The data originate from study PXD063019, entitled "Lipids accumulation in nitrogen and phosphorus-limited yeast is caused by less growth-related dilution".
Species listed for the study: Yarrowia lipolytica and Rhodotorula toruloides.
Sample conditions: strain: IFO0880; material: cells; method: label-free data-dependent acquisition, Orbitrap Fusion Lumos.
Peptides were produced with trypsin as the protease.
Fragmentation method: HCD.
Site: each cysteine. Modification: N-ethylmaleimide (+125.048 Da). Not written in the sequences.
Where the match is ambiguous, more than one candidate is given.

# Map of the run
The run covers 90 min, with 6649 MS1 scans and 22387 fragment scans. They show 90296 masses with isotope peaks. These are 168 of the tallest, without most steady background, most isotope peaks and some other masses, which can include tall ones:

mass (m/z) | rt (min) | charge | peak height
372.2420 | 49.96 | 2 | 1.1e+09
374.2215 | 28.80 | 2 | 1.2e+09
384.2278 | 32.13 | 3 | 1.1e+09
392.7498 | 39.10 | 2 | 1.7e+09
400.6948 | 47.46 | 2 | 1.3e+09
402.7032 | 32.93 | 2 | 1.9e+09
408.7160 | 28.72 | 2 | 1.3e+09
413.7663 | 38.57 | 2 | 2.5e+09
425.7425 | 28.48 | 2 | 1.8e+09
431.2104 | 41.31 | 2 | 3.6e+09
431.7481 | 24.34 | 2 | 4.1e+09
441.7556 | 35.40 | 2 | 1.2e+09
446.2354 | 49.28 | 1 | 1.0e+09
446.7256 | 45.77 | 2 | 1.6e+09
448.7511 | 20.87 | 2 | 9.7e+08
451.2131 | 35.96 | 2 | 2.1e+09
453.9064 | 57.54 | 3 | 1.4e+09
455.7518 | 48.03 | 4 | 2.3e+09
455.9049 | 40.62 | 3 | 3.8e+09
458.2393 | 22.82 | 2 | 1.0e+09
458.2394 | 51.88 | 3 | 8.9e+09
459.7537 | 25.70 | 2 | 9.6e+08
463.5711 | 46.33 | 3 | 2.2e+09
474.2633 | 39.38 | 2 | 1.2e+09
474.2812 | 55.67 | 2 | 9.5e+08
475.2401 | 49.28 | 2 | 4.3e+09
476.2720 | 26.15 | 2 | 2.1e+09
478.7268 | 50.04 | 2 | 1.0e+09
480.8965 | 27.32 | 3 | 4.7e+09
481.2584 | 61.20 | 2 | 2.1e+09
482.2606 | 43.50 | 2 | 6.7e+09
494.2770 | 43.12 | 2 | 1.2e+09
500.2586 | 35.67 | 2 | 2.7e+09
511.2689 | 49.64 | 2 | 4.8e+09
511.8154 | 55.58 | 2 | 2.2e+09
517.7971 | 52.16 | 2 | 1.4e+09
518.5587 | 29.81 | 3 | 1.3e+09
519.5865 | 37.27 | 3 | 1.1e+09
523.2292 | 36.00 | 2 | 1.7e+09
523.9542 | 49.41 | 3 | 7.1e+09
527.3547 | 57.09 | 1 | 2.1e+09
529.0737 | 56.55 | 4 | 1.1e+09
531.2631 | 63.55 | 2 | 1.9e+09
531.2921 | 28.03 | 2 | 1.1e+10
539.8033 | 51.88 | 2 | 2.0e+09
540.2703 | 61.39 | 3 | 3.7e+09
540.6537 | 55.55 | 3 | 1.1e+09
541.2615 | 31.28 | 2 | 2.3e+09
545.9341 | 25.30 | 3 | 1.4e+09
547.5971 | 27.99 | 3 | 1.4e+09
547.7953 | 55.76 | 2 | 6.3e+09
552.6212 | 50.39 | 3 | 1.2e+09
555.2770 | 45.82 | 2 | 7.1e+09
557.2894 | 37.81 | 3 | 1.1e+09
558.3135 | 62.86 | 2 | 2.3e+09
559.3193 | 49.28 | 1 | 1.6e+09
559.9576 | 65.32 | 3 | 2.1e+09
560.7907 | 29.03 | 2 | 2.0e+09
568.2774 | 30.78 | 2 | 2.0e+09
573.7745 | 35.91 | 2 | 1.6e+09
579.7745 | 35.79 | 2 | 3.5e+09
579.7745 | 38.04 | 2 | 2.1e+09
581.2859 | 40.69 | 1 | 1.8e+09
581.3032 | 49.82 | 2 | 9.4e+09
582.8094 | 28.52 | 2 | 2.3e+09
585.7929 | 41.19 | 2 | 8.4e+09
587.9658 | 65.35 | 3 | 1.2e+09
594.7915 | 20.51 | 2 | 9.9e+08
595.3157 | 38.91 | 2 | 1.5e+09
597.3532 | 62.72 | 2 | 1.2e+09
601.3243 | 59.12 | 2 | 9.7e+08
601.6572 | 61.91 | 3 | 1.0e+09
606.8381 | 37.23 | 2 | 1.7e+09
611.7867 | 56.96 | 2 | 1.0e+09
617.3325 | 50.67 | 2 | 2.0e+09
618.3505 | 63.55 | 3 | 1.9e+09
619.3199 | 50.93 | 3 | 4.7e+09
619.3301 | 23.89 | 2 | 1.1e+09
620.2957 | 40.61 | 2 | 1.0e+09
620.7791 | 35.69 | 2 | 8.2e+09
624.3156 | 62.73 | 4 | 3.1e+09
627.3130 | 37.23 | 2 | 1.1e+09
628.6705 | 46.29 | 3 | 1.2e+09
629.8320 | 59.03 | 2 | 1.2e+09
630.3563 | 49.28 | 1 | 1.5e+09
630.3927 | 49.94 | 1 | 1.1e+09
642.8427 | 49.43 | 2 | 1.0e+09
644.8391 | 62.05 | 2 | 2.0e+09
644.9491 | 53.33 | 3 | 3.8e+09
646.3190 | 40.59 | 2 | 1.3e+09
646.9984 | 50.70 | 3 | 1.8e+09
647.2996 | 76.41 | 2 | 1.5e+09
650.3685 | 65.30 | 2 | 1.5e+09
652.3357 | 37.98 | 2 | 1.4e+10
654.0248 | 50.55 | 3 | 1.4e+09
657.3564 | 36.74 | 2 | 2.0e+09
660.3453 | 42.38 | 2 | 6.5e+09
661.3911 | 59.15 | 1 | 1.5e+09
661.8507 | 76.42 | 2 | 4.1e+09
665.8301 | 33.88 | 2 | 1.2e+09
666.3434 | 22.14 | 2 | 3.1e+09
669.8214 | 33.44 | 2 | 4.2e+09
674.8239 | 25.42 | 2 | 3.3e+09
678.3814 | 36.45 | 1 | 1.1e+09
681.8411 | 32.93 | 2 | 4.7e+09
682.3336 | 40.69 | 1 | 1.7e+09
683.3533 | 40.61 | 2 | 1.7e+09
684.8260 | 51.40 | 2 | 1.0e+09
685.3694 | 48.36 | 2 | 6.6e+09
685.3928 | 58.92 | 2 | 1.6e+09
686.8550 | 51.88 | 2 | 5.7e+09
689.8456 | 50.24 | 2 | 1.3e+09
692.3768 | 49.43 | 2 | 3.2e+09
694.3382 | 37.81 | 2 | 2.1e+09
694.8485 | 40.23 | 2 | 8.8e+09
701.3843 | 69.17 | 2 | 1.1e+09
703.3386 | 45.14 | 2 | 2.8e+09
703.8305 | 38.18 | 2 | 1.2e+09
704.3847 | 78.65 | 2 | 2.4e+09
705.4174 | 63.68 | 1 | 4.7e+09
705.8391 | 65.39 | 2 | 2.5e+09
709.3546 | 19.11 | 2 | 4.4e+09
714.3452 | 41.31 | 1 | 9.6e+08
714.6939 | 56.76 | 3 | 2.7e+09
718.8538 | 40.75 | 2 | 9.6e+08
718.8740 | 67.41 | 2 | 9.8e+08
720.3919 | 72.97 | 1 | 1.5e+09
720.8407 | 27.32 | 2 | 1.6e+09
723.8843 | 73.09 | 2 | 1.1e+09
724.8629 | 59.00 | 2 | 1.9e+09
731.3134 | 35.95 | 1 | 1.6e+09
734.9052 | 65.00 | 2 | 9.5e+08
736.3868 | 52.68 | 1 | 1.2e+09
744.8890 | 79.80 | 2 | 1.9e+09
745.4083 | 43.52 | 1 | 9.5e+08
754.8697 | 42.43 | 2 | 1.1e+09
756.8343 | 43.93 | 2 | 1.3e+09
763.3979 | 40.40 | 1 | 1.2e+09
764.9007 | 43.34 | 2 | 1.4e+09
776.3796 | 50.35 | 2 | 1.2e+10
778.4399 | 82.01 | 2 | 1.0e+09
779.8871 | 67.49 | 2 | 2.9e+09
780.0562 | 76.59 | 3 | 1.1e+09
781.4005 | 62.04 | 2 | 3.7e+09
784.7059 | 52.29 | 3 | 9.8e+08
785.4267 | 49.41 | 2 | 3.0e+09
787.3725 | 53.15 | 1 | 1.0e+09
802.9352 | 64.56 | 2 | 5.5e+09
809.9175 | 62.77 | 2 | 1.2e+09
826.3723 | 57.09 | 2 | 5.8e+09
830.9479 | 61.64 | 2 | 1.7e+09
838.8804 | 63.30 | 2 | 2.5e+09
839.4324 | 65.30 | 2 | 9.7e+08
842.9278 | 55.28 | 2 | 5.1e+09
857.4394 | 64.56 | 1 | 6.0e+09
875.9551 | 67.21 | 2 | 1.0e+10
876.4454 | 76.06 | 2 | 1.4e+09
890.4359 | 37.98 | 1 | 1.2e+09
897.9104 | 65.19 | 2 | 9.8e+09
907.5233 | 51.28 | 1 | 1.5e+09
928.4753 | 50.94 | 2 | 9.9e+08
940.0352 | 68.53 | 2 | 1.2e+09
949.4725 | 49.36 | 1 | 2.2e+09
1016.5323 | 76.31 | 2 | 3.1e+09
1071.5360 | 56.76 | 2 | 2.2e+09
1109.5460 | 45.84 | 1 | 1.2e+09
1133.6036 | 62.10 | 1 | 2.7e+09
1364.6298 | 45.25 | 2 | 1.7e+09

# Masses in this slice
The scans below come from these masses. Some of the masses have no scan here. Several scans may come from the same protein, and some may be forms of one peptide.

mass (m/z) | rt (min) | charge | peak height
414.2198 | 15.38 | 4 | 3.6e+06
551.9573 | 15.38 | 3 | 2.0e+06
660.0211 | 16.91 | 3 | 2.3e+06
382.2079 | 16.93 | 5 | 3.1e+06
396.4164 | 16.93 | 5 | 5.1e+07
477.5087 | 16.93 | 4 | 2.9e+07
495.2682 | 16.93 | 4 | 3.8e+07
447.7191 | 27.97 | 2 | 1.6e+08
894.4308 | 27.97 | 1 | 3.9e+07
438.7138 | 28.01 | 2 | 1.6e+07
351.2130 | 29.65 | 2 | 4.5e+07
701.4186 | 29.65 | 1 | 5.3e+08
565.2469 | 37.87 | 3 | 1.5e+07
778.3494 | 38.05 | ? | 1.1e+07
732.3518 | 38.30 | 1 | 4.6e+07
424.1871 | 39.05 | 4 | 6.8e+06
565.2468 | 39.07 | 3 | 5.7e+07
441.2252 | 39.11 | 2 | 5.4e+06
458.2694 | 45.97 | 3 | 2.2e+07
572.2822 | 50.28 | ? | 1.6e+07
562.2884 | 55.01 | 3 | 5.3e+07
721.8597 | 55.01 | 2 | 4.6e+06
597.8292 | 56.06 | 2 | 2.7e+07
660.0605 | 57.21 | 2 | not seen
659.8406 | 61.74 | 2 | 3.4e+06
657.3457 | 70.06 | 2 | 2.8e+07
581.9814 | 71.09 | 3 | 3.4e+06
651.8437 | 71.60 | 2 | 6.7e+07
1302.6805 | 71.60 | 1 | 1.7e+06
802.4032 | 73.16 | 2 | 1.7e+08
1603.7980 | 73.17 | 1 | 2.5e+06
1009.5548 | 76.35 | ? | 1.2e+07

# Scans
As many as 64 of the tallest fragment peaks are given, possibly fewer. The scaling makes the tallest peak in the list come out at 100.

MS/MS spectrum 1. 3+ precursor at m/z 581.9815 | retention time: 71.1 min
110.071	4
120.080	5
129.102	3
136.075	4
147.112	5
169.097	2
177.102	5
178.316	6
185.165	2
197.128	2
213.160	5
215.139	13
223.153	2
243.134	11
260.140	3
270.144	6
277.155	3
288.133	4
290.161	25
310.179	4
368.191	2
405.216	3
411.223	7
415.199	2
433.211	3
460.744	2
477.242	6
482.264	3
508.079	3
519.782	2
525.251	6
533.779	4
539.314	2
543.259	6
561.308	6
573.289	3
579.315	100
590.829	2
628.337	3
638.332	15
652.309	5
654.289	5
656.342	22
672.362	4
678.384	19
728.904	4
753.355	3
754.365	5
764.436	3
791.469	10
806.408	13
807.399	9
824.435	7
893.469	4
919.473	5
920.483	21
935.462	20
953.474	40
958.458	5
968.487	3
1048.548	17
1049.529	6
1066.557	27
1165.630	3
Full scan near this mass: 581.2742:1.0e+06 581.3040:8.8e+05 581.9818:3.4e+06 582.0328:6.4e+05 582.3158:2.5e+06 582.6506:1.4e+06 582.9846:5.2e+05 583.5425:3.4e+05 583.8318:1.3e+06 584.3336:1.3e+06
Proposed peptide: EYLHLPAEIVPATYK
Confidence in the match: confident
From: BY PROTMAP: gi|472588454|gb|EMS25926.1| 40S ribosomal protein s10 [Rhodosporidium toruloides NP11] gi|647396246|emb|CDR38270.1| RHTO0S03e07228g1_1 [Rhodosporidium toruloides] (FGENESH: predicted gene_1.568, A0A0K3C7U8)
Ion assignments:
y1: 147.112
y2: 310.179
y3: 411.223
y4: 482.264
y5: 579.315
y5++: 290.161
y6: 678.384
y7: 791.469
b4: 543.259
b5: 656.342
b7: 824.435
b8: 953.474
b8++: 477.242
b9: 1066.557
b9++: 533.779
b10: 1165.630
y1-H2O: 129.102
y5-H2O: 561.308
b4-H2O: 525.251
b5-H2O: 638.332
b6-H2O++: 368.191
b8-H2O: 935.462
b9-H2O: 1048.548
internal PA: 169.097
internal IV-CO: 185.165
internal VP: 197.128
internal IV: 213.160
internal EI-CO: 215.139
internal EI: 243.134
internal PAT: 270.144
internal YL: 277.155
internal PATY: 433.211
imm H: 110.071
imm Y: 136.075

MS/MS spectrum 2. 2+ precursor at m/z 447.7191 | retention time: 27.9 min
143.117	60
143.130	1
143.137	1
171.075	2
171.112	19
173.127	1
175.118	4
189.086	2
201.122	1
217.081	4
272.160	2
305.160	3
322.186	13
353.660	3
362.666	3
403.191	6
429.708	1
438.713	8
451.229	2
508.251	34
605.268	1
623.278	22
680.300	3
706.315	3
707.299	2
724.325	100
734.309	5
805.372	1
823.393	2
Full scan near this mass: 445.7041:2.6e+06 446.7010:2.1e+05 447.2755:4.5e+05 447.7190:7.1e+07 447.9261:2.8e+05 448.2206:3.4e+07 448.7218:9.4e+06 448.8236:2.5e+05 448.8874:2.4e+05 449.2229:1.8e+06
Proposed peptide: AVTDGEFR
Confidence in the match: confident
From: UROD/MetE-like protein (AAT19DRAFT_12920, A0A2T0AD11)
Ion assignments:
y1: 175.118
y2: 322.186
y3: 451.229
y4: 508.251
y5: 623.278
y6: 724.325
y6++: 362.666
y7: 823.393
b2: 171.112
b3: 272.160
y2-NH3: 305.160
y5-H2O: 605.268
y6-H2O: 706.315
y6-NH3: 707.299
y6-H2O++: 353.660
y7-H2O++: 403.191
a2: 143.117
prec-H2O++: 438.713
internal VT-CO: 173.127
internal TD-CO: 189.086
internal VT: 201.122
internal TD: 217.081

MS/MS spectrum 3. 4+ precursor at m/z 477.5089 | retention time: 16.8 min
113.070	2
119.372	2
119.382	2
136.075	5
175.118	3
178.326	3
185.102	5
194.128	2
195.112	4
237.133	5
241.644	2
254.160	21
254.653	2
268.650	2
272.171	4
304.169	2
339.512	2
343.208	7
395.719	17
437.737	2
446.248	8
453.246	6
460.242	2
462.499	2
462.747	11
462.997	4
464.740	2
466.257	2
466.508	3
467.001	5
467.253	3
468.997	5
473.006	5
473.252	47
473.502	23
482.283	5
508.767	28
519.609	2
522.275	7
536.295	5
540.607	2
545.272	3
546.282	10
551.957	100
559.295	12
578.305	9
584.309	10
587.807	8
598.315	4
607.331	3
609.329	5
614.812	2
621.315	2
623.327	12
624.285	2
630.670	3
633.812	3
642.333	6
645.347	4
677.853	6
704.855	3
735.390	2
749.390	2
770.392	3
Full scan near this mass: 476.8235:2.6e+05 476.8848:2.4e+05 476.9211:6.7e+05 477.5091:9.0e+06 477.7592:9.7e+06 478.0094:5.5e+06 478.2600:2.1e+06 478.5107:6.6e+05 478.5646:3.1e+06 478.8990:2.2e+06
Proposed peptide: PRPGQAQRPEGAYRAPR
Confidence in the match: confident
From: BY PROTMAP: gi|472588454|gb|EMS25926.1| 40S ribosomal protein s10 [Rhodosporidium toruloides NP11] gi|647396246|emb|CDR38270.1| RHTO0S03e07228g1_1 [Rhodosporidium toruloides] (FGENESH: predicted gene_1.568, A0A0K3C7U8)
Ion assignments:
y1: 175.118
y2: 272.171
y3: 343.208
y7++: 395.719
y8++: 460.242
y9++: 508.767
y9+++: 339.512
y14+++: 519.609
y15+++: 551.957
y16++++: 453.246
b2: 254.160
b5: 536.295
b5++: 268.650
b6: 607.331
b6++: 304.169
b7: 735.390
b8++: 446.248
b10++: 559.295
b11++: 587.807
b12++: 623.327
b13++: 704.855
b14+++: 522.275
b16+++: 578.305
y4-NH3: 482.283
y4-NH3++: 241.644
y5-NH3: 645.347
y11-NH3++: 642.333
y12-NH3++: 677.853
y14-NH3++: 770.392
b2-NH3: 237.133
b8-NH3++: 437.737
b12-NH3++: 614.812
prec-H2O++++: 473.006
prec-NH3++++: 473.252
imm Y: 136.075
prec-NH3++++ M+1: 473.502

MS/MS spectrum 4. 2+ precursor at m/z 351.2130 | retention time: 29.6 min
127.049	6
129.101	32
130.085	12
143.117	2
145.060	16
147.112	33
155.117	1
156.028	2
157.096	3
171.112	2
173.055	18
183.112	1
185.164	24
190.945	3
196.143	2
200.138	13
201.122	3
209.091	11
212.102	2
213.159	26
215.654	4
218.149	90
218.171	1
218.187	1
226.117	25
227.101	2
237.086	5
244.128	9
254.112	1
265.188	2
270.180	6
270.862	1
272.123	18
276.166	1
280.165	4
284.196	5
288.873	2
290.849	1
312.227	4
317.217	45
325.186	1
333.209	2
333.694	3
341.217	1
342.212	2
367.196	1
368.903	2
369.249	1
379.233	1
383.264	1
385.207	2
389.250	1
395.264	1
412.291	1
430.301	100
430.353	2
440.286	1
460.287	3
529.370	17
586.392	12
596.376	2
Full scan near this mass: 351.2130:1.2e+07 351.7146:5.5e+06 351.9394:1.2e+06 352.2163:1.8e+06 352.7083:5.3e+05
Proposed peptide: DGVLVAK
Confidence in the match: confident
From: BY PROTMAP: gi|472588454|gb|EMS25926.1| 40S ribosomal protein s10 [Rhodosporidium toruloides NP11] gi|647396246|emb|CDR38270.1| RHTO0S03e07228g1_1 [Rhodosporidium toruloides] (FGENESH: predicted gene_1.568, A0A0K3C7U8)
Ion assignments:
y1: 147.112
y2: 218.149
y3: 317.217
y4: 430.301
y4++: 215.654
y5: 529.370
y5++: 265.188
y6: 586.392
b2: 173.055
b3: 272.123
b4: 385.207
y1-H2O: 129.101
y1-NH3: 130.085
y2-H2O: 200.138
y2-NH3: 201.122
y4-H2O: 412.291
b3-H2O: 254.112
b4-H2O: 367.196
a2: 145.060
a3: 244.128
internal VA-CO: 143.117
internal GV: 157.096
internal VA: 171.112
internal VL-CO: 185.164
internal VL: 213.159
internal GVL: 270.180
internal LVA: 284.196
internal VLV: 312.227
internal GVLV: 369.249
internal VLVA: 383.264

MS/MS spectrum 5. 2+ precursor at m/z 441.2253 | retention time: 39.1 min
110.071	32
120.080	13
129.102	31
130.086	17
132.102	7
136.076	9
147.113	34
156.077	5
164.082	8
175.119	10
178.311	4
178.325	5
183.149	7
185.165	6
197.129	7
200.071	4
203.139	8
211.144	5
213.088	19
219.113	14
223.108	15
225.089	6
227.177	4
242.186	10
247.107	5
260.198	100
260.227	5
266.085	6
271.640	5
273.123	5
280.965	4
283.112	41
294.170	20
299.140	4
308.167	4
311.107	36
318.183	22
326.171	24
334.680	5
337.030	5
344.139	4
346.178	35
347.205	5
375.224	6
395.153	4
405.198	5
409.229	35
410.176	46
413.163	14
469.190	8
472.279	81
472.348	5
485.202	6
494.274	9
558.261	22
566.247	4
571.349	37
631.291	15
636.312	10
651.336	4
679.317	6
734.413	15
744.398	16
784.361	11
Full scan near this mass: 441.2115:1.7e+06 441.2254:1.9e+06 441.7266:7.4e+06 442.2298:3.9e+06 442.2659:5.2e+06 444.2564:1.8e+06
Proposed peptide: M(+15.99)YVPDIK
Confidence in the match: confident
From: UROD/MetE-like protein (AAT19DRAFT_12920, A0A2T0AD11)
Ion assignments:
y1: 147.113
y2: 260.198
y3: 375.224
y4: 472.279
y5: 571.349
y6: 734.413
b2: 311.107
b3: 410.176
y1-H2O: 129.102
y1-NH3: 130.086
y2-H2O: 242.186
b2-CH4SO: 247.107
b3-CH4SO: 346.178
b5-CH4SO: 558.261
a2: 283.112
prec-CH4SO++: 409.229
internal VP: 197.129
internal PD: 213.088
internal PDI: 326.171
imm Y: 136.076

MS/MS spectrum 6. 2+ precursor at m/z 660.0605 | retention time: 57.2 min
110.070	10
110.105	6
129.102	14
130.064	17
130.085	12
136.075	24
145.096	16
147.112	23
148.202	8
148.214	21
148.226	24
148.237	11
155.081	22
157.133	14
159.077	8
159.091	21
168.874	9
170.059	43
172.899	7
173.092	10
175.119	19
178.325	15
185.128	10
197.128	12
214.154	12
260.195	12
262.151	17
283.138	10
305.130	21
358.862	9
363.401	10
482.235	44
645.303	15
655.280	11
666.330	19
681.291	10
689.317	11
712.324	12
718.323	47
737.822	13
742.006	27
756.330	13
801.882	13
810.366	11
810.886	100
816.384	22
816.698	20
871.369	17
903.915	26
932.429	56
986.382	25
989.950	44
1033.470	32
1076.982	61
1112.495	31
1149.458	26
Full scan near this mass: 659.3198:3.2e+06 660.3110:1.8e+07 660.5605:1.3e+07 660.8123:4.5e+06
Proposed peptide: no confident match

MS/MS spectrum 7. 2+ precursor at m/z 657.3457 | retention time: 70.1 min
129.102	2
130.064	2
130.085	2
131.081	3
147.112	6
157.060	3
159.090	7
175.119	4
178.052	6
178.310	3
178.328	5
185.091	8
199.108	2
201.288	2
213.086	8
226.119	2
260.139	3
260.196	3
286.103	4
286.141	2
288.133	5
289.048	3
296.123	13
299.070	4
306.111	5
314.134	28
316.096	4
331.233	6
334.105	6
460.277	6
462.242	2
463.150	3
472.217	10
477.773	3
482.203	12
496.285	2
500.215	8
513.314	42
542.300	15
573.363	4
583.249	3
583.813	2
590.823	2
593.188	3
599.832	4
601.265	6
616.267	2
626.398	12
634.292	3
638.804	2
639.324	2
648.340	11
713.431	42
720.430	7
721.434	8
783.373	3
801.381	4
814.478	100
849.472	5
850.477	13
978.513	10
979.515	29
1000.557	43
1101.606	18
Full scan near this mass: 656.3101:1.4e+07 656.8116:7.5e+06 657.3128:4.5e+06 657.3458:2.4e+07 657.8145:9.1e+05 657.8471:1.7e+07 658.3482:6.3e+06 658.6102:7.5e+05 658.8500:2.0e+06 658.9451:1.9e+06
Proposed peptide: DPTWTSLPQLR
Confidence in the match: confident
From: Cation-transporting ATPase (AAT19DRAFT_16275, A0A2T0A679)
Ion assignments:
y1: 175.119
y4: 513.314
y5: 626.398
y6: 713.431
y7: 814.478
y8: 1000.557
y9: 1101.606
y10++: 599.832
b2: 213.086
b3: 314.134
b4: 500.215
b5: 601.265
b7: 801.381
y4-NH3: 496.285
y9-H2O++: 542.300
y10-H2O++: 590.823
b3-H2O: 296.123
b4-H2O: 482.203
b5-H2O: 583.249
b7-H2O: 783.373
a2: 185.091
a3: 286.141
a4: 472.217
prec-H2O++: 648.340
internal PT: 199.108
internal PQ: 226.119
internal TW-CO: 260.139
internal TW: 288.133
imm W: 159.090

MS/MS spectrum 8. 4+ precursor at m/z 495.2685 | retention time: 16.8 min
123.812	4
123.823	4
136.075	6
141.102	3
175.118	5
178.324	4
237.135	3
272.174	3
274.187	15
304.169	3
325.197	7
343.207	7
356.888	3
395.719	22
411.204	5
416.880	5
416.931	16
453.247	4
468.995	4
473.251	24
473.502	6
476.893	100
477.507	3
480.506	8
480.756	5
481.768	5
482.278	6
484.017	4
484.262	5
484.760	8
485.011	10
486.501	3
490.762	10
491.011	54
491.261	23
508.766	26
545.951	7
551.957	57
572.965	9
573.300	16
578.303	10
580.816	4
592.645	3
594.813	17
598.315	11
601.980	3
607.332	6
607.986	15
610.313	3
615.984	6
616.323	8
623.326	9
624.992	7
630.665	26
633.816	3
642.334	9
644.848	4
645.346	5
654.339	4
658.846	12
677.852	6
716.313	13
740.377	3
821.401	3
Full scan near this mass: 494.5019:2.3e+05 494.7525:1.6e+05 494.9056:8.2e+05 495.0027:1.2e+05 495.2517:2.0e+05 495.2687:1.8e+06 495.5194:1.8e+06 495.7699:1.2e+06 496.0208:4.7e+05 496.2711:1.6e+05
Relative to scan 3, the neutral mass is about 71.04 Da heavier. The two peak together, so the shorter may have broken off the longer in the ion source. Recurring here: scan 3's y1, y2, y3, y7++, y9++, y15+++ and y16++++. Moved by the same mass, divided by the ion's charge: that scan's b2 to 325.197 (b3 here), b5 to 607.332 (b6 here), b5++ to 304.169 (b6++ here), b8++ to 481.768 (b9++ here), b10++ to 594.813 (b11++ here).
Proposed peptide: APRPGQAQRPEGAYRAPR
Confidence in the match: confident
From: BY PROTMAP: gi|472588454|gb|EMS25926.1| 40S ribosomal protein s10 [Rhodosporidium toruloides NP11] gi|647396246|emb|CDR38270.1| RHTO0S03e07228g1_1 [Rhodosporidium toruloides] (FGENESH: predicted gene_1.568, A0A0K3C7U8)
Ion assignments:
y1: 175.118
y2: 272.174
y3: 343.207
y7++: 395.719
y9++: 508.766
y15+++: 551.957
y16++++: 453.247
y17++++: 477.507
b3: 325.197
b6: 607.332
b6++: 304.169
b9++: 481.768
b11++: 594.813
b12++: 623.326
b13++: 658.846
b14++: 740.377
b15+++: 545.951
b17+++: 601.980
y4-NH3: 482.278
y5-NH3: 645.346
y10-NH3++: 578.303
y11-NH3++: 642.334
y12-NH3++: 677.852
b9-NH3++: 473.251
a2: 141.102
prec-H2O++++: 490.762
prec-NH3++++: 491.011
internal QAQR: 484.262
imm Y: 136.075
prec-NH3++++ M+1: 491.261

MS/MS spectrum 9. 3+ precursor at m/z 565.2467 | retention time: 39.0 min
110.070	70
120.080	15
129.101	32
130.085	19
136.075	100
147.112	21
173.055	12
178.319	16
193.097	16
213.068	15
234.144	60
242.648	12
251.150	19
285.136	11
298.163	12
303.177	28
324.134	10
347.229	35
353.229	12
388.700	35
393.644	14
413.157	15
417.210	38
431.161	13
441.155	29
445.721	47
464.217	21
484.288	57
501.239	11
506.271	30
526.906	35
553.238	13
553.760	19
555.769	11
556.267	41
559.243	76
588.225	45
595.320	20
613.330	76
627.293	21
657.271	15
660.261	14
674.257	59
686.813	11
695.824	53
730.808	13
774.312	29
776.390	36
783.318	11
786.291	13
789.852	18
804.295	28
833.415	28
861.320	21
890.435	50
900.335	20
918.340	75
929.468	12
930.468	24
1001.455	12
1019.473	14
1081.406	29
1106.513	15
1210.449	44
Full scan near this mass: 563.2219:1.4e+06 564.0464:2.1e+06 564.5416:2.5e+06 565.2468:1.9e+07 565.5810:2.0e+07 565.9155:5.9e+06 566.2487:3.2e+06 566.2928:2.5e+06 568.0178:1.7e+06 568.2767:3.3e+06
Proposed peptide: DGMHFSEGGYEHISK
Confidence in the match: confident
From: UROD/MetE-like protein (AAT19DRAFT_12920, A0A2T0AD11)
Ion assignments:
y1: 147.112
y2: 234.144
y3: 347.229
y4: 484.288
y4++: 242.648
y5: 613.330
y6: 776.390
y6++: 388.700
y7: 833.415
y7++: 417.210
y8: 890.435
y8++: 445.721
y9: 1019.473
y10: 1106.513
y10++: 553.760
y11++: 627.293
y12++: 695.824
y12+++: 464.217
y14++: 789.852
y14+++: 526.906
b2: 173.055
b4: 441.155
b5: 588.225
b7: 804.295
b8: 861.320
b8++: 431.161
b9: 918.340
b10: 1081.406
b11: 1210.449
b12++: 674.257
b13++: 730.808
b14++: 774.312
y1-H2O: 129.101
y1-NH3: 130.085
y5-H2O: 595.320
y5-H2O++: 298.163
y9-H2O: 1001.455
y9-H2O++: 501.239
y12-H2O++: 686.813
b7-H2O: 786.291
b7-H2O++: 393.644
b9-H2O: 900.335
a4: 413.157
prec-H2O+++: 559.243
internal HI: 251.150
internal HF: 285.136
imm H: 110.070
imm F: 120.080
imm Y: 136.075

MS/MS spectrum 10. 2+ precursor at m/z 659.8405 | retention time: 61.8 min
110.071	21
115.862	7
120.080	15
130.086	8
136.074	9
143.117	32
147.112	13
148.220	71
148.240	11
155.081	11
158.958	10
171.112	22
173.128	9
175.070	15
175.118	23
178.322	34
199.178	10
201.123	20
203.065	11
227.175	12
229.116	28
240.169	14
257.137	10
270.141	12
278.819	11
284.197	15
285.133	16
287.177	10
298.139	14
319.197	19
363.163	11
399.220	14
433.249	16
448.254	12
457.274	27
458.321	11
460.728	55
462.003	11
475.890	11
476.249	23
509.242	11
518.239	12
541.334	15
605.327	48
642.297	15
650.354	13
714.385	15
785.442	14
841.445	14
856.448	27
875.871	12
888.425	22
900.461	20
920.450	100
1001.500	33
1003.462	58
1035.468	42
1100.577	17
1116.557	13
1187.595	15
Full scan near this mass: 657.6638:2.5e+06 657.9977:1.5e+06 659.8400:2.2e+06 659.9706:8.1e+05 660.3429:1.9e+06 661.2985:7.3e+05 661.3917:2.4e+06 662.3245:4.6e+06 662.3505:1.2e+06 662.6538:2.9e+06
Proposed peptide: GLIDPSMPITM(+15.99)K
Confidence in the match: fairly confident
From: Ribosomal protein L18e/L15P (AAT19DRAFT_8950, A0A2T0AIR1)
Ion assignments:
y1: 147.112
y5: 605.327
y8: 920.450
y8++: 460.728
y9: 1035.468
y9++: 518.239
b2: 171.112
b3: 284.197
b4: 399.220
y1-NH3: 130.086
y5-CH4SO: 541.334
y8-CH4SO: 856.448
y9-H2O++: 509.242
a2: 143.117

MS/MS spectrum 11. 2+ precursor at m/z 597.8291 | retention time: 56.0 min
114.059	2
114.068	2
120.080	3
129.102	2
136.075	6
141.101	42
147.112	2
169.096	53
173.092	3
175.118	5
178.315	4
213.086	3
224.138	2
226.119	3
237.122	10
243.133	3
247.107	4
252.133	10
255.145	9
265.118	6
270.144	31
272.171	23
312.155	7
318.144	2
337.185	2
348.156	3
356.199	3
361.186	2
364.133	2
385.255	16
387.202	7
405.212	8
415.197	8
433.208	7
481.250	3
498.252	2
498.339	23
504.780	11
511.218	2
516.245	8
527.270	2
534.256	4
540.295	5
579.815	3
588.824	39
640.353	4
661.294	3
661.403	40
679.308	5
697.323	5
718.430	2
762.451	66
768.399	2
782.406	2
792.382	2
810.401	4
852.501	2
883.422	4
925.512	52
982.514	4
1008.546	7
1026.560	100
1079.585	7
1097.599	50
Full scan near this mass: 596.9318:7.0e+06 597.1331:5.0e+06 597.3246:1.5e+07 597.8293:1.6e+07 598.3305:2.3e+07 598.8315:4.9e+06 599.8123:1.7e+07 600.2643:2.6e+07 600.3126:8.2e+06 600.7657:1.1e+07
Proposed peptide: unassigned

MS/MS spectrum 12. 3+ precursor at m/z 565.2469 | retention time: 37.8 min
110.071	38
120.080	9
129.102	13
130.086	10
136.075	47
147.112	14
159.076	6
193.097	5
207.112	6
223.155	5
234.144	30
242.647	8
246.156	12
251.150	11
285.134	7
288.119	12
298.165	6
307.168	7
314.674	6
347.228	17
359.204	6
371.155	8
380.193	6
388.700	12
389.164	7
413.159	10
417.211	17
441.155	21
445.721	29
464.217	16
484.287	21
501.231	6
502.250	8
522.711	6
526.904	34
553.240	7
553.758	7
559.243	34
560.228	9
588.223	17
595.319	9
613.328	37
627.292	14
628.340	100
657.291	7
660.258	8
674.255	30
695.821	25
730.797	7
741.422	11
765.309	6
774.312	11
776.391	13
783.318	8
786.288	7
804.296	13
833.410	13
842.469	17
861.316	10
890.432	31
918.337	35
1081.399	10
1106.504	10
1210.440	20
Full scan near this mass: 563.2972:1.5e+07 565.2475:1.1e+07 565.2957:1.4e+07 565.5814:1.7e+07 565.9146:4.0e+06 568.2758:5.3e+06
The same precursor as scan 9. Recurring here: scan 9's y8, y8++, y10, y10++, y11++, y12++, y12+++ and y14+++.
Proposed peptide: DGMHFSEGGYEHISK
Confidence in the match: confident
From: UROD/MetE-like protein (AAT19DRAFT_12920, A0A2T0AD11)
Ion assignments:
y1: 147.112
y2: 234.144
y3: 347.228
y4: 484.287
y4++: 242.647
y5: 613.328
y5++: 307.168
y6: 776.391
y6++: 388.700
y7: 833.410
y7++: 417.211
y8: 890.432
y8++: 445.721
y10: 1106.504
y10++: 553.758
y11++: 627.292
y12++: 695.821
y12+++: 464.217
y14+++: 526.904
b4: 441.155
b5: 588.223
b7: 804.296
b8: 861.316
b9: 918.337
b10: 1081.399
b11: 1210.440
b12++: 674.255
b13++: 730.797
b14++: 774.312
y1-H2O: 129.102
y1-NH3: 130.086
y5-H2O: 595.319
y5-H2O++: 298.165
y9-H2O++: 501.231
b7-H2O: 786.288
b14-H2O++: 765.309
a4: 413.159
a5: 560.228
prec-H2O+++: 559.243
internal HI-CO: 223.155
internal HI: 251.150
internal HF: 285.134
internal EHI: 380.193
imm H: 110.071
imm F: 120.080
imm Y: 136.075
Likely also present: TGETLPVADAR, 2+, precursor 565.30. Ions: b2 159.076, y2 246.156, b3 288.119, b4 389.164, b5 502.250, y6 628.340, y7 741.422, y8 842.469

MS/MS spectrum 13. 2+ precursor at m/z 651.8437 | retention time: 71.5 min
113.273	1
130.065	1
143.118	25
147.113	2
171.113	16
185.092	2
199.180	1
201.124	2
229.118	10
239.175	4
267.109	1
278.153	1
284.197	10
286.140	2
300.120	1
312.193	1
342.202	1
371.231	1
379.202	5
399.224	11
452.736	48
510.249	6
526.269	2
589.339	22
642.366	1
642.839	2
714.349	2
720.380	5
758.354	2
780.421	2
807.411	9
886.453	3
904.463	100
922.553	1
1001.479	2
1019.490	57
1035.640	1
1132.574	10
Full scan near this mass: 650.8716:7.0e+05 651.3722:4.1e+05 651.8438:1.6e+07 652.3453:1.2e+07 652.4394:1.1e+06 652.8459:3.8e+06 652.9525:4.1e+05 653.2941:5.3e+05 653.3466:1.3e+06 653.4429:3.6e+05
Relative to scan 10, the neutral mass is about 15.99 Da lighter. The peaks in common include scan 10's b2, b3, b4 and y1. Shifted by that mass, divided by the ion's charge: that scan's y5 to 589.339, y8 to 904.463, y8++ to 452.736, y9 to 1019.490, y9++ to 510.249.
Proposed peptide: GLIDPSMPITMK
Confidence in the match: confident
From: Ribosomal protein L18e/L15P (AAT19DRAFT_8950, A0A2T0AIR1)
Ion assignments:
y1: 147.113
y2: 278.153
y3: 379.202
y5: 589.339
y6: 720.380
y7: 807.411
y8: 904.463
y8++: 452.736
y9: 1019.490
y9++: 510.249
y10: 1132.574
b2: 171.113
b3: 284.197
b4: 399.224
b7: 714.349
y8-H2O: 886.453
y9-H2O: 1001.479
a2: 143.118
a4: 371.231
prec-H2O++: 642.839
internal PS: 185.092
internal ID-CO: 201.124
internal ID: 229.118
internal DPS: 300.120
internal PIT: 312.193
internal LID: 342.202
internal PSMPI: 526.269

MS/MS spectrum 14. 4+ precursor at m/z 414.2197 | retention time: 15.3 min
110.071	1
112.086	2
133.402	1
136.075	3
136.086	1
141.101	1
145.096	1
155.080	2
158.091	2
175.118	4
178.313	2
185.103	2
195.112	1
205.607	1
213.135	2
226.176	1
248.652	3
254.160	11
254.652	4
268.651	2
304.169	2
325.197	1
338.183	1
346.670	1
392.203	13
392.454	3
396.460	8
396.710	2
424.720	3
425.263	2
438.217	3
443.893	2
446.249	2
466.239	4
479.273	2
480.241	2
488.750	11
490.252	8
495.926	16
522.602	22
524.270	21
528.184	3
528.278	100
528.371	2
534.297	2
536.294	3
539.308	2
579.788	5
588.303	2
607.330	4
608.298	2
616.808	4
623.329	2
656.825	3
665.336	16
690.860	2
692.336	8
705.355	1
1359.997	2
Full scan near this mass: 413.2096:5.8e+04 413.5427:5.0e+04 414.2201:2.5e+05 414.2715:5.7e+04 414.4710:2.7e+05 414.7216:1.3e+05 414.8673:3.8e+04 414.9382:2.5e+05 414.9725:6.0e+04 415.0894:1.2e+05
Compared with scan 8, the neutral mass is about 324.20 Da lighter. Shared peaks include scan 8's b3, b6, b6++, b12++ and y1. Shifted by that mass, divided by the ion's charge: that scan's y9++ to 346.670 (y6++ here), y15+++ to 443.893 (y12+++ here), y17++++ to 396.460 (y14++++ here).
Proposed peptide: APRPGQAQRPEGAYR
Confidence in the match: confident
From: BY PROTMAP: gi|472588454|gb|EMS25926.1| 40S ribosomal protein s10 [Rhodosporidium toruloides NP11] gi|647396246|emb|CDR38270.1| RHTO0S03e07228g1_1 [Rhodosporidium toruloides] (FGENESH: predicted gene_1.568, A0A0K3C7U8)
Ion assignments:
y1: 175.118
y2: 338.183
y4: 466.239
y6: 692.336
y6++: 346.670
y7++: 424.720
y8++: 488.750
y9++: 524.270
y10++: 588.303
y11++: 616.808
y12++: 665.336
y12+++: 443.893
y13+++: 495.926
y14+++: 528.278
y14++++: 396.460
b3: 325.197
b5: 479.273
b6: 607.330
b6++: 304.169
b12++: 623.329
y1-NH3: 158.091
y8-NH3++: 480.241
y10-NH3++: 579.788
y11-NH3++: 608.298
y12-NH3++: 656.825
a2: 141.101
internal PG: 155.080
internal PR: 254.160
internal PRPGQ: 536.294
imm R-NH3: 112.086
imm Y: 136.075
y14++++ M+1: 396.710

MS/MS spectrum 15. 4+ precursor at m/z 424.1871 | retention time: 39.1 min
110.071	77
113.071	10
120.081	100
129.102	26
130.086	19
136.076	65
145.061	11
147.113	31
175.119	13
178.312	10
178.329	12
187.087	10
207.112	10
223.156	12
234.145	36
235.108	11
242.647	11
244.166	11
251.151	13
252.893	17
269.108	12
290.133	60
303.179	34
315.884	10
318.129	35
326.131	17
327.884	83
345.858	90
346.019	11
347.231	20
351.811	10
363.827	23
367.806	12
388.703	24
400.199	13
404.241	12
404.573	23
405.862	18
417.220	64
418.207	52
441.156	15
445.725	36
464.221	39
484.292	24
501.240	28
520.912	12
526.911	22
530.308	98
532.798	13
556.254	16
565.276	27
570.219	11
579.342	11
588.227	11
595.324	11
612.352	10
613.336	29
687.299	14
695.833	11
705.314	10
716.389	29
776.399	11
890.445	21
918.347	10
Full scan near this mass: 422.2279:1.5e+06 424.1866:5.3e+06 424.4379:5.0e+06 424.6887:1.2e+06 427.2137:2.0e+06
The same neutral mass as scan 12, in a different charge state. Recurring here: that scan's y5, y6, y6++, y8, y8++, y12++, y12+++ and y14+++.
Proposed peptide: DGMHFSEGGYEHISK
Confidence in the match: confident
From: UROD/MetE-like protein (AAT19DRAFT_12920, A0A2T0AD11)
Ion assignments:
y1: 147.113
y2: 234.145
y3: 347.231
y4: 484.292
y4++: 242.647
y5: 613.336
y6: 776.399
y6++: 388.703
y8: 890.445
y8++: 445.725
y12++: 695.833
y12+++: 464.221
y14+++: 526.911
b4: 441.156
b5: 588.227
b9: 918.347
y1-H2O: 129.102
y1-NH3: 130.086
y5-H2O: 595.324
y9-H2O++: 501.240
b5-H2O: 570.219
a2: 145.061
internal FS-CO: 207.112
internal HI-CO: 223.156
internal FS: 235.108
internal HI: 251.151
internal MH: 269.108
internal GMH: 326.131
imm H: 110.071
imm F: 120.081
imm Y: 136.076

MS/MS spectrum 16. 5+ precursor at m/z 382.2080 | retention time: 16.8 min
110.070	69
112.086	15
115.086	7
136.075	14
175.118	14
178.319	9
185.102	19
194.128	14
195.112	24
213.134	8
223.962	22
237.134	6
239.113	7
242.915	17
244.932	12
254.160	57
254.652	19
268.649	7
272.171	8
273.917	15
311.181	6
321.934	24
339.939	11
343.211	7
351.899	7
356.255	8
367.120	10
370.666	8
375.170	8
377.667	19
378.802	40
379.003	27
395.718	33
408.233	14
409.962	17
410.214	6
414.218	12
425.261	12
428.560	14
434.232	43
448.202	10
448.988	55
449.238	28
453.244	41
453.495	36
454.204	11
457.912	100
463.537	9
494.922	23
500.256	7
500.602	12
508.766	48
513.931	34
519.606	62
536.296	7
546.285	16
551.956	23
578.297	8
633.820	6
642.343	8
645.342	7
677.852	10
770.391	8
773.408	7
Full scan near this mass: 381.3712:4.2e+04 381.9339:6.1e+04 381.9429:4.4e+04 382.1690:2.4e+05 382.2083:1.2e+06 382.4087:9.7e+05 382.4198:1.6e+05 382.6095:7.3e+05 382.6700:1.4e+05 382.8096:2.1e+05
The same neutral mass as scan 3, at another charge and at about the same time. The peaks in common include scan 3's b16+++, y1, y2, y3, y7++, y9++, y14+++ and y15+++.
Proposed peptide: PRPGQAQRPEGAYRAPR
Confidence in the match: confident
From: BY PROTMAP: gi|472588454|gb|EMS25926.1| 40S ribosomal protein s10 [Rhodosporidium toruloides NP11] gi|647396246|emb|CDR38270.1| RHTO0S03e07228g1_1 [Rhodosporidium toruloides] (FGENESH: predicted gene_1.568, A0A0K3C7U8)
Ion assignments:
y1: 175.118
y2: 272.171
y3: 343.211
y7++: 395.718
y9++: 508.766
y11+++: 434.232
y12+++: 457.912
y13+++: 500.602
y14+++: 519.606
y15+++: 551.956
b2: 254.160
b4: 408.233
b5: 536.296
b5++: 268.649
b16+++: 578.297
y5-NH3: 645.342
y7-NH3: 773.408
y9-NH3++: 500.256
y12-NH3++: 677.852
y14-NH3++: 770.391
b2-NH3: 237.134
prec-NH3^5: 378.802
internal RPG: 311.181
imm R-NH3: 112.086
imm Y: 136.075
prec-NH3^5 M+1: 379.003

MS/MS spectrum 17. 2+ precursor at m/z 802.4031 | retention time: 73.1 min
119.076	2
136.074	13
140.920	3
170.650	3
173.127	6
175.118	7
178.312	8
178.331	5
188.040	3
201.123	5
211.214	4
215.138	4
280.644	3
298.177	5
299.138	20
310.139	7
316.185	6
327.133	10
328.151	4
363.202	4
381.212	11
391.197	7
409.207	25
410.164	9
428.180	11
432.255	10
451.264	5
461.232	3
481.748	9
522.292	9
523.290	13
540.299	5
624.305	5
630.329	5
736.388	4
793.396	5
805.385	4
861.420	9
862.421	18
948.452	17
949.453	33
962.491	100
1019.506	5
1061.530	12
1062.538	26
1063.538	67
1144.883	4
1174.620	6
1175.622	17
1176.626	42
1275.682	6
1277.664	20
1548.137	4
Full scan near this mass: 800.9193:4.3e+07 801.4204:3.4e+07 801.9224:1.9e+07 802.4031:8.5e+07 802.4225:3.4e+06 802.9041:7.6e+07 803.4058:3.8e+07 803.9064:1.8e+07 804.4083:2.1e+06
Proposed peptide: YYTLTPEGIDYLR
Confidence in the match: confident
From: BY PROTMAP: gi|472588454|gb|EMS25926.1| 40S ribosomal protein s10 [Rhodosporidium toruloides NP11] gi|647396246|emb|CDR38270.1| RHTO0S03e07228g1_1 [Rhodosporidium toruloides] (FGENESH: predicted gene_1.568, A0A0K3C7U8)
Ion assignments:
y1: 175.118
y3: 451.264
y8: 962.491
y8++: 481.748
y9: 1063.538
y10: 1176.626
y11: 1277.664
b2: 327.133
b3: 428.180
y11-H2O++: 630.329
b3-H2O: 410.164
b5-H2O: 624.305
a2: 299.138
prec-H2O++: 793.396
internal TL: 215.138
internal TLT-H2O: 298.177
internal TPE-H2O: 310.139
internal TLT: 316.185
internal TPE: 328.151
imm Y: 136.074

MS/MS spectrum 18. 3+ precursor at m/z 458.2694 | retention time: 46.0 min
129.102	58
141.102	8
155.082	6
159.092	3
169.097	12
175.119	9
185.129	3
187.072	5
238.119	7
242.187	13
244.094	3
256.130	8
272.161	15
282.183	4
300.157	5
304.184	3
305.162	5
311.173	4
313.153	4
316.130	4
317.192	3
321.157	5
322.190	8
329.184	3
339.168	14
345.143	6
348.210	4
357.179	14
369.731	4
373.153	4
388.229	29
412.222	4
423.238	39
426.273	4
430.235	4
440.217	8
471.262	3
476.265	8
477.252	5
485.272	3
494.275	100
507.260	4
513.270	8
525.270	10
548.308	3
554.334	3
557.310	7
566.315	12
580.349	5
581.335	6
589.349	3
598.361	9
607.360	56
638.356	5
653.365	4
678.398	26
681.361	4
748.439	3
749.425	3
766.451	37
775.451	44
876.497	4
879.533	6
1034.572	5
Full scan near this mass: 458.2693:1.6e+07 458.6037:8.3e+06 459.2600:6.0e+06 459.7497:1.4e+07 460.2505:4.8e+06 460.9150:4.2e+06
Proposed peptide: LKPGTTPAIATFR
Confidence in the match: confident
From: Cation-transporting ATPase (AAT19DRAFT_16275, A0A2T0A679)
Ion assignments:
y1: 175.119
y2: 322.190
y3: 423.238
y4: 494.275
y5: 607.360
y5++: 304.184
y6: 678.398
y7: 775.451
y7++: 388.229
y8: 876.497
y10: 1034.572
y11++: 566.315
b2: 242.187
b6: 598.361
b7++: 348.210
b8: 766.451
b9: 879.533
y2-NH3: 305.162
y4-H2O: 476.265
y4-NH3: 477.252
y5-H2O: 589.349
y8-NH3++: 430.235
y11-H2O++: 557.310
b6-H2O: 580.349
b6-NH3: 581.335
b8-H2O: 748.439
b8-NH3: 749.425
internal PA-CO: 141.102
internal PG: 155.082
internal PA: 169.097
internal AI: 185.129
internal PGT-H2O: 238.119
internal PGT: 256.130
internal PAI: 282.183
internal TTP: 300.157
internal PGTT: 357.179
internal PGTTPA: 525.270

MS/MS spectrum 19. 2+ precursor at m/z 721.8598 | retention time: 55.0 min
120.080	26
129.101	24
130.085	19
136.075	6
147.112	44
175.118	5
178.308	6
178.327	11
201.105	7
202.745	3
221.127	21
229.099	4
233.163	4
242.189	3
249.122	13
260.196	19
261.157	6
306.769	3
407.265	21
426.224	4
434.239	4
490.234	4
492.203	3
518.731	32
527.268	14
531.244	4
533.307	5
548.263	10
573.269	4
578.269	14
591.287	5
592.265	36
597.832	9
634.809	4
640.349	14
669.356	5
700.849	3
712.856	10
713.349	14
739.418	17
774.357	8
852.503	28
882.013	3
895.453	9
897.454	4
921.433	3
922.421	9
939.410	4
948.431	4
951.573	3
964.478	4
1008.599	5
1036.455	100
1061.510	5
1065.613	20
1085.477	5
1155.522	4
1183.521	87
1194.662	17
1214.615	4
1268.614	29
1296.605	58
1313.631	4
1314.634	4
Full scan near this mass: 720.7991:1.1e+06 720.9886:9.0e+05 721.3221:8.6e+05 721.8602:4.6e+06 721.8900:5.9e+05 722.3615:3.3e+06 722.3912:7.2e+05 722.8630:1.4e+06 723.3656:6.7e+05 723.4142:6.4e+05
Proposed peptide: PMYRPEFDFIK
Confidence in the match: confident
From: UROD/MetE-like protein (AAT19DRAFT_12920, A0A2T0AD11)
Ion assignments:
y1: 147.112
y2: 260.196
y3: 407.265
y5: 669.356
y7: 895.453
y9: 1214.615
b2: 229.099
b4: 548.263
b6: 774.357
b7: 921.433
b8: 1036.455
b8++: 518.731
b9: 1183.521
b9++: 592.265
b10: 1296.605
y1-H2O: 129.101
y1-NH3: 130.085
a2: 201.105
a9: 1155.522
a10: 1268.614
prec-H2O++: 712.856
prec-NH3++: 713.349
internal FI-CO: 233.163
internal FI: 261.157
imm F: 120.080
imm Y: 136.075

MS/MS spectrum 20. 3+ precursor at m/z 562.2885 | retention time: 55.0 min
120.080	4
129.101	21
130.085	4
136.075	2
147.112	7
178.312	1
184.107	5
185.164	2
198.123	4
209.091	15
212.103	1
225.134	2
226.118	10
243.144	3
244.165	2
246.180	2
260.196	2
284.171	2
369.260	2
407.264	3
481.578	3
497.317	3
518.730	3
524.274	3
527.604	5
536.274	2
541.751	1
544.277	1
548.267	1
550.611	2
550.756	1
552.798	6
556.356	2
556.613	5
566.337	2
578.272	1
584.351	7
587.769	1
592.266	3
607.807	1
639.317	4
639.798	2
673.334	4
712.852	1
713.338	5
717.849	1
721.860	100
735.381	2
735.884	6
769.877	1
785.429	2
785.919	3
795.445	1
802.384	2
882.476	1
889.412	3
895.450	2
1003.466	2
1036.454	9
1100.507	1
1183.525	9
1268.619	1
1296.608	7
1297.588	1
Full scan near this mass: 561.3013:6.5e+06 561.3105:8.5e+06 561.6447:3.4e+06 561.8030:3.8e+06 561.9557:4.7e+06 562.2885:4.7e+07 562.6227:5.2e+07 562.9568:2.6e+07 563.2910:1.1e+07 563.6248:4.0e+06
Against scan 19, this peptide measures about 242.14 Da heavier. Recurring here: scan 19's y1, y2, y3 and y7. Moved by the same mass, divided by the ion's charge: that scan's b8++ to 639.798 (b10++ here), b9++ to 713.338 (b11++ here).
Proposed peptide: NKPMYRPEFDFIK
Confidence in the match: confident
From: UROD/MetE-like protein (AAT19DRAFT_12920, A0A2T0AD11)
Ion assignments:
y1: 147.112
y2: 260.196
y3: 407.264
y7: 895.450
y9++: 607.807
y10++: 673.334
y11++: 721.860
y11+++: 481.578
y12++: 785.919
y12+++: 524.274
b2: 243.144
b10++: 639.798
b11++: 713.338
b12++: 769.877
y1-H2O: 129.101
y1-NH3: 130.085
y11-H2O++: 712.852
b2-H2O: 225.134
b2-NH3: 226.118
prec-NH3+++: 556.613
internal PMYR: 548.267
imm F: 120.080
imm Y: 136.075

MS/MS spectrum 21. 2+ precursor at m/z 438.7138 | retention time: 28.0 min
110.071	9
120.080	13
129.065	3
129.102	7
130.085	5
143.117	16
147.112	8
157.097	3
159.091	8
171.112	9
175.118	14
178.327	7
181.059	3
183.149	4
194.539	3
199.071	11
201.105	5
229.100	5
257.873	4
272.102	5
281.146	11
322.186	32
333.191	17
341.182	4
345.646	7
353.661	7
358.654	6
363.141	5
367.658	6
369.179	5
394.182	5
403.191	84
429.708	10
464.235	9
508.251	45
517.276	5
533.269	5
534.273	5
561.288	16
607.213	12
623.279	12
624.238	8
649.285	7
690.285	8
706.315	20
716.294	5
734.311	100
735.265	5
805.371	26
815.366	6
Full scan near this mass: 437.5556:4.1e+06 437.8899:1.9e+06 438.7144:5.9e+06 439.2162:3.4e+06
Compared with scan 2, this peptide measures about 18.01 Da lighter. The peaks in common include that scan's b2, y1, y2, y4 and y5. Shifted by that mass, divided by the ion's charge: scan 2's y6 to 706.315, y6++ to 353.661.
Proposed peptide: AVT(-18.01)DGEFR
Confidence in the match: fairly confident
From: UROD/MetE-like protein (AAT19DRAFT_12920, A0A2T0AD11)
Ion assignments:
y1: 175.118
y2: 322.186
y4: 508.251
y5: 623.279
y6: 706.315
y6++: 353.661
y7++: 403.191
b2: 171.112
b4: 369.179
a2: 143.117
a4: 341.182
prec-H2O++: 429.708
internal T(-18.01)D-H2O: 181.059
internal T(-18.01)D: 199.071
imm F: 120.080

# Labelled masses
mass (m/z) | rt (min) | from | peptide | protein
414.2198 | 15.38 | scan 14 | APRPGQAQRPEGAYR | BY PROTMAP: gi|472588454|gb|EMS25926.1| 40S ribosomal protein s10 [Rhodosporidium toruloides NP11] gi|647396246|emb|CDR38270.1| RHTO0S03e07228g1_1 [Rhodosporidium toruloides] (A0A0K3C7U8)
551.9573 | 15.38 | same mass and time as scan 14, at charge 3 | APRPGQAQRPEGAYR | BY PROTMAP: gi|472588454|gb|EMS25926.1| 40S ribosomal protein s10 [Rhodosporidium toruloides NP11] gi|647396246|emb|CDR38270.1| RHTO0S03e07228g1_1 [Rhodosporidium toruloides] (A0A0K3C7U8)
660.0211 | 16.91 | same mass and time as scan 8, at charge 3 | APRPGQAQRPEGAYRAPR | BY PROTMAP: gi|472588454|gb|EMS25926.1| 40S ribosomal protein s10 [Rhodosporidium toruloides NP11] gi|647396246|emb|CDR38270.1| RHTO0S03e07228g1_1 [Rhodosporidium toruloides] (A0A0K3C7U8)
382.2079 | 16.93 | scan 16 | PRPGQAQRPEGAYRAPR | BY PROTMAP: gi|472588454|gb|EMS25926.1| 40S ribosomal protein s10 [Rhodosporidium toruloides NP11] gi|647396246|emb|CDR38270.1| RHTO0S03e07228g1_1 [Rhodosporidium toruloides] (A0A0K3C7U8)
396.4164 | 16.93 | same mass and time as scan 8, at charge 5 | APRPGQAQRPEGAYRAPR | BY PROTMAP: gi|472588454|gb|EMS25926.1| 40S ribosomal protein s10 [Rhodosporidium toruloides NP11] gi|647396246|emb|CDR38270.1| RHTO0S03e07228g1_1 [Rhodosporidium toruloides] (A0A0K3C7U8)
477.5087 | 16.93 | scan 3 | PRPGQAQRPEGAYRAPR | BY PROTMAP: gi|472588454|gb|EMS25926.1| 40S ribosomal protein s10 [Rhodosporidium toruloides NP11] gi|647396246|emb|CDR38270.1| RHTO0S03e07228g1_1 [Rhodosporidium toruloides] (A0A0K3C7U8)
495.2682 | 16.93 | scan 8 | APRPGQAQRPEGAYRAPR | BY PROTMAP: gi|472588454|gb|EMS25926.1| 40S ribosomal protein s10 [Rhodosporidium toruloides NP11] gi|647396246|emb|CDR38270.1| RHTO0S03e07228g1_1 [Rhodosporidium toruloides] (A0A0K3C7U8)
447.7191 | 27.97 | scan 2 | AVTDGEFR | UROD/MetE-like protein (A0A2T0AD11)
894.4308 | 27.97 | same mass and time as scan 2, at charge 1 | AVTDGEFR | UROD/MetE-like protein (A0A2T0AD11)
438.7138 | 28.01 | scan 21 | AVT(-18.01)DGEFR | UROD/MetE-like protein (A0A2T0AD11)
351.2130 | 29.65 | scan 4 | DGVLVAK | BY PROTMAP: gi|472588454|gb|EMS25926.1| 40S ribosomal protein s10 [Rhodosporidium toruloides NP11] gi|647396246|emb|CDR38270.1| RHTO0S03e07228g1_1 [Rhodosporidium toruloides] (A0A0K3C7U8)
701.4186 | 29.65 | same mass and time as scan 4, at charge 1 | DGVLVAK | BY PROTMAP: gi|472588454|gb|EMS25926.1| 40S ribosomal protein s10 [Rhodosporidium toruloides NP11] gi|647396246|emb|CDR38270.1| RHTO0S03e07228g1_1 [Rhodosporidium toruloides] (A0A0K3C7U8)
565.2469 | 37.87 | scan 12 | DGMHFSEGGYEHISK | UROD/MetE-like protein (A0A2T0AD11)
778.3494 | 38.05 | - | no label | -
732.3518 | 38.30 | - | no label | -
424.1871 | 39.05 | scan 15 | DGMHFSEGGYEHISK | UROD/MetE-like protein (A0A2T0AD11)
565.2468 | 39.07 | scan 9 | DGMHFSEGGYEHISK | UROD/MetE-like protein (A0A2T0AD11)
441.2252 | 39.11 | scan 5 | M(+15.99)YVPDIK | UROD/MetE-like protein (A0A2T0AD11)
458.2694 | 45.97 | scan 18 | LKPGTTPAIATFR | Cation-transporting ATPase (A0A2T0A679)
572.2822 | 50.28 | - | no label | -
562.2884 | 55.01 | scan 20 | NKPMYRPEFDFIK | UROD/MetE-like protein (A0A2T0AD11)
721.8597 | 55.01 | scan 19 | PMYRPEFDFIK | UROD/MetE-like protein (A0A2T0AD11)
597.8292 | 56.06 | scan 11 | no label | -
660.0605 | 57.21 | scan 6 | no label | -
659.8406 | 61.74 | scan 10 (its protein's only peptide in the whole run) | GLIDPSMPITM(+15.99)K | Ribosomal protein L18e/L15P (A0A2T0AIR1) (rests on one peptide)
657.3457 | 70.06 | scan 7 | DPTWTSLPQLR | Cation-transporting ATPase (A0A2T0A679)
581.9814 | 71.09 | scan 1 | EYLHLPAEIVPATYK | BY PROTMAP: gi|472588454|gb|EMS25926.1| 40S ribosomal protein s10 [Rhodosporidium toruloides NP11] gi|647396246|emb|CDR38270.1| RHTO0S03e07228g1_1 [Rhodosporidium toruloides] (A0A0K3C7U8)
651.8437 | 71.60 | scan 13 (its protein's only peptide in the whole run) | GLIDPSMPITMK | Ribosomal protein L18e/L15P (A0A2T0AIR1) (rests on one peptide)
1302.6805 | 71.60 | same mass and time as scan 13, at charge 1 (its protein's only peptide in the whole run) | GLIDPSMPITMK | Ribosomal protein L18e/L15P (A0A2T0AIR1) (rests on one peptide)
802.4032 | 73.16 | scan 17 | YYTLTPEGIDYLR | BY PROTMAP: gi|472588454|gb|EMS25926.1| 40S ribosomal protein s10 [Rhodosporidium toruloides NP11] gi|647396246|emb|CDR38270.1| RHTO0S03e07228g1_1 [Rhodosporidium toruloides] (A0A0K3C7U8)
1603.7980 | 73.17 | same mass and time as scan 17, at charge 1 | YYTLTPEGIDYLR | BY PROTMAP: gi|472588454|gb|EMS25926.1| 40S ribosomal protein s10 [Rhodosporidium toruloides NP11] gi|647396246|emb|CDR38270.1| RHTO0S03e07228g1_1 [Rhodosporidium toruloides] (A0A0K3C7U8)
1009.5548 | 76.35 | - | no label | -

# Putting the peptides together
- Scans 1, 3, 4, 8, 14, 16 and 17: 6 peptides of BY PROTMAP: gi|472588454|gb|EMS25926.1| 40S ribosomal protein s10 [Rhodosporidium toruloides NP11] gi|647396246|emb|CDR38270.1| RHTO0S03e07228g1_1 [Rhodosporidium toruloides] (FGENESH: predicted gene_1.568, A0A0K3C7U8). These scans cover residues 18-24, 65-92 and 97-114 of its 151 residues.
- Scans 2, 5, 9, 12, 15, 19, 20 and 21: 5 peptides of UROD/MetE-like protein (AAT19DRAFT_12920, A0A2T0AD11). These scans cover residues 62-69, 97-103, 126-138 and 263-277 of its 396 residues.
- Scans 7 and 18: 2 peptides of Cation-transporting ATPase (AAT19DRAFT_16275, A0A2T0A679). These scans cover residues 428-438 and 1033-1045 of its 1839 residues.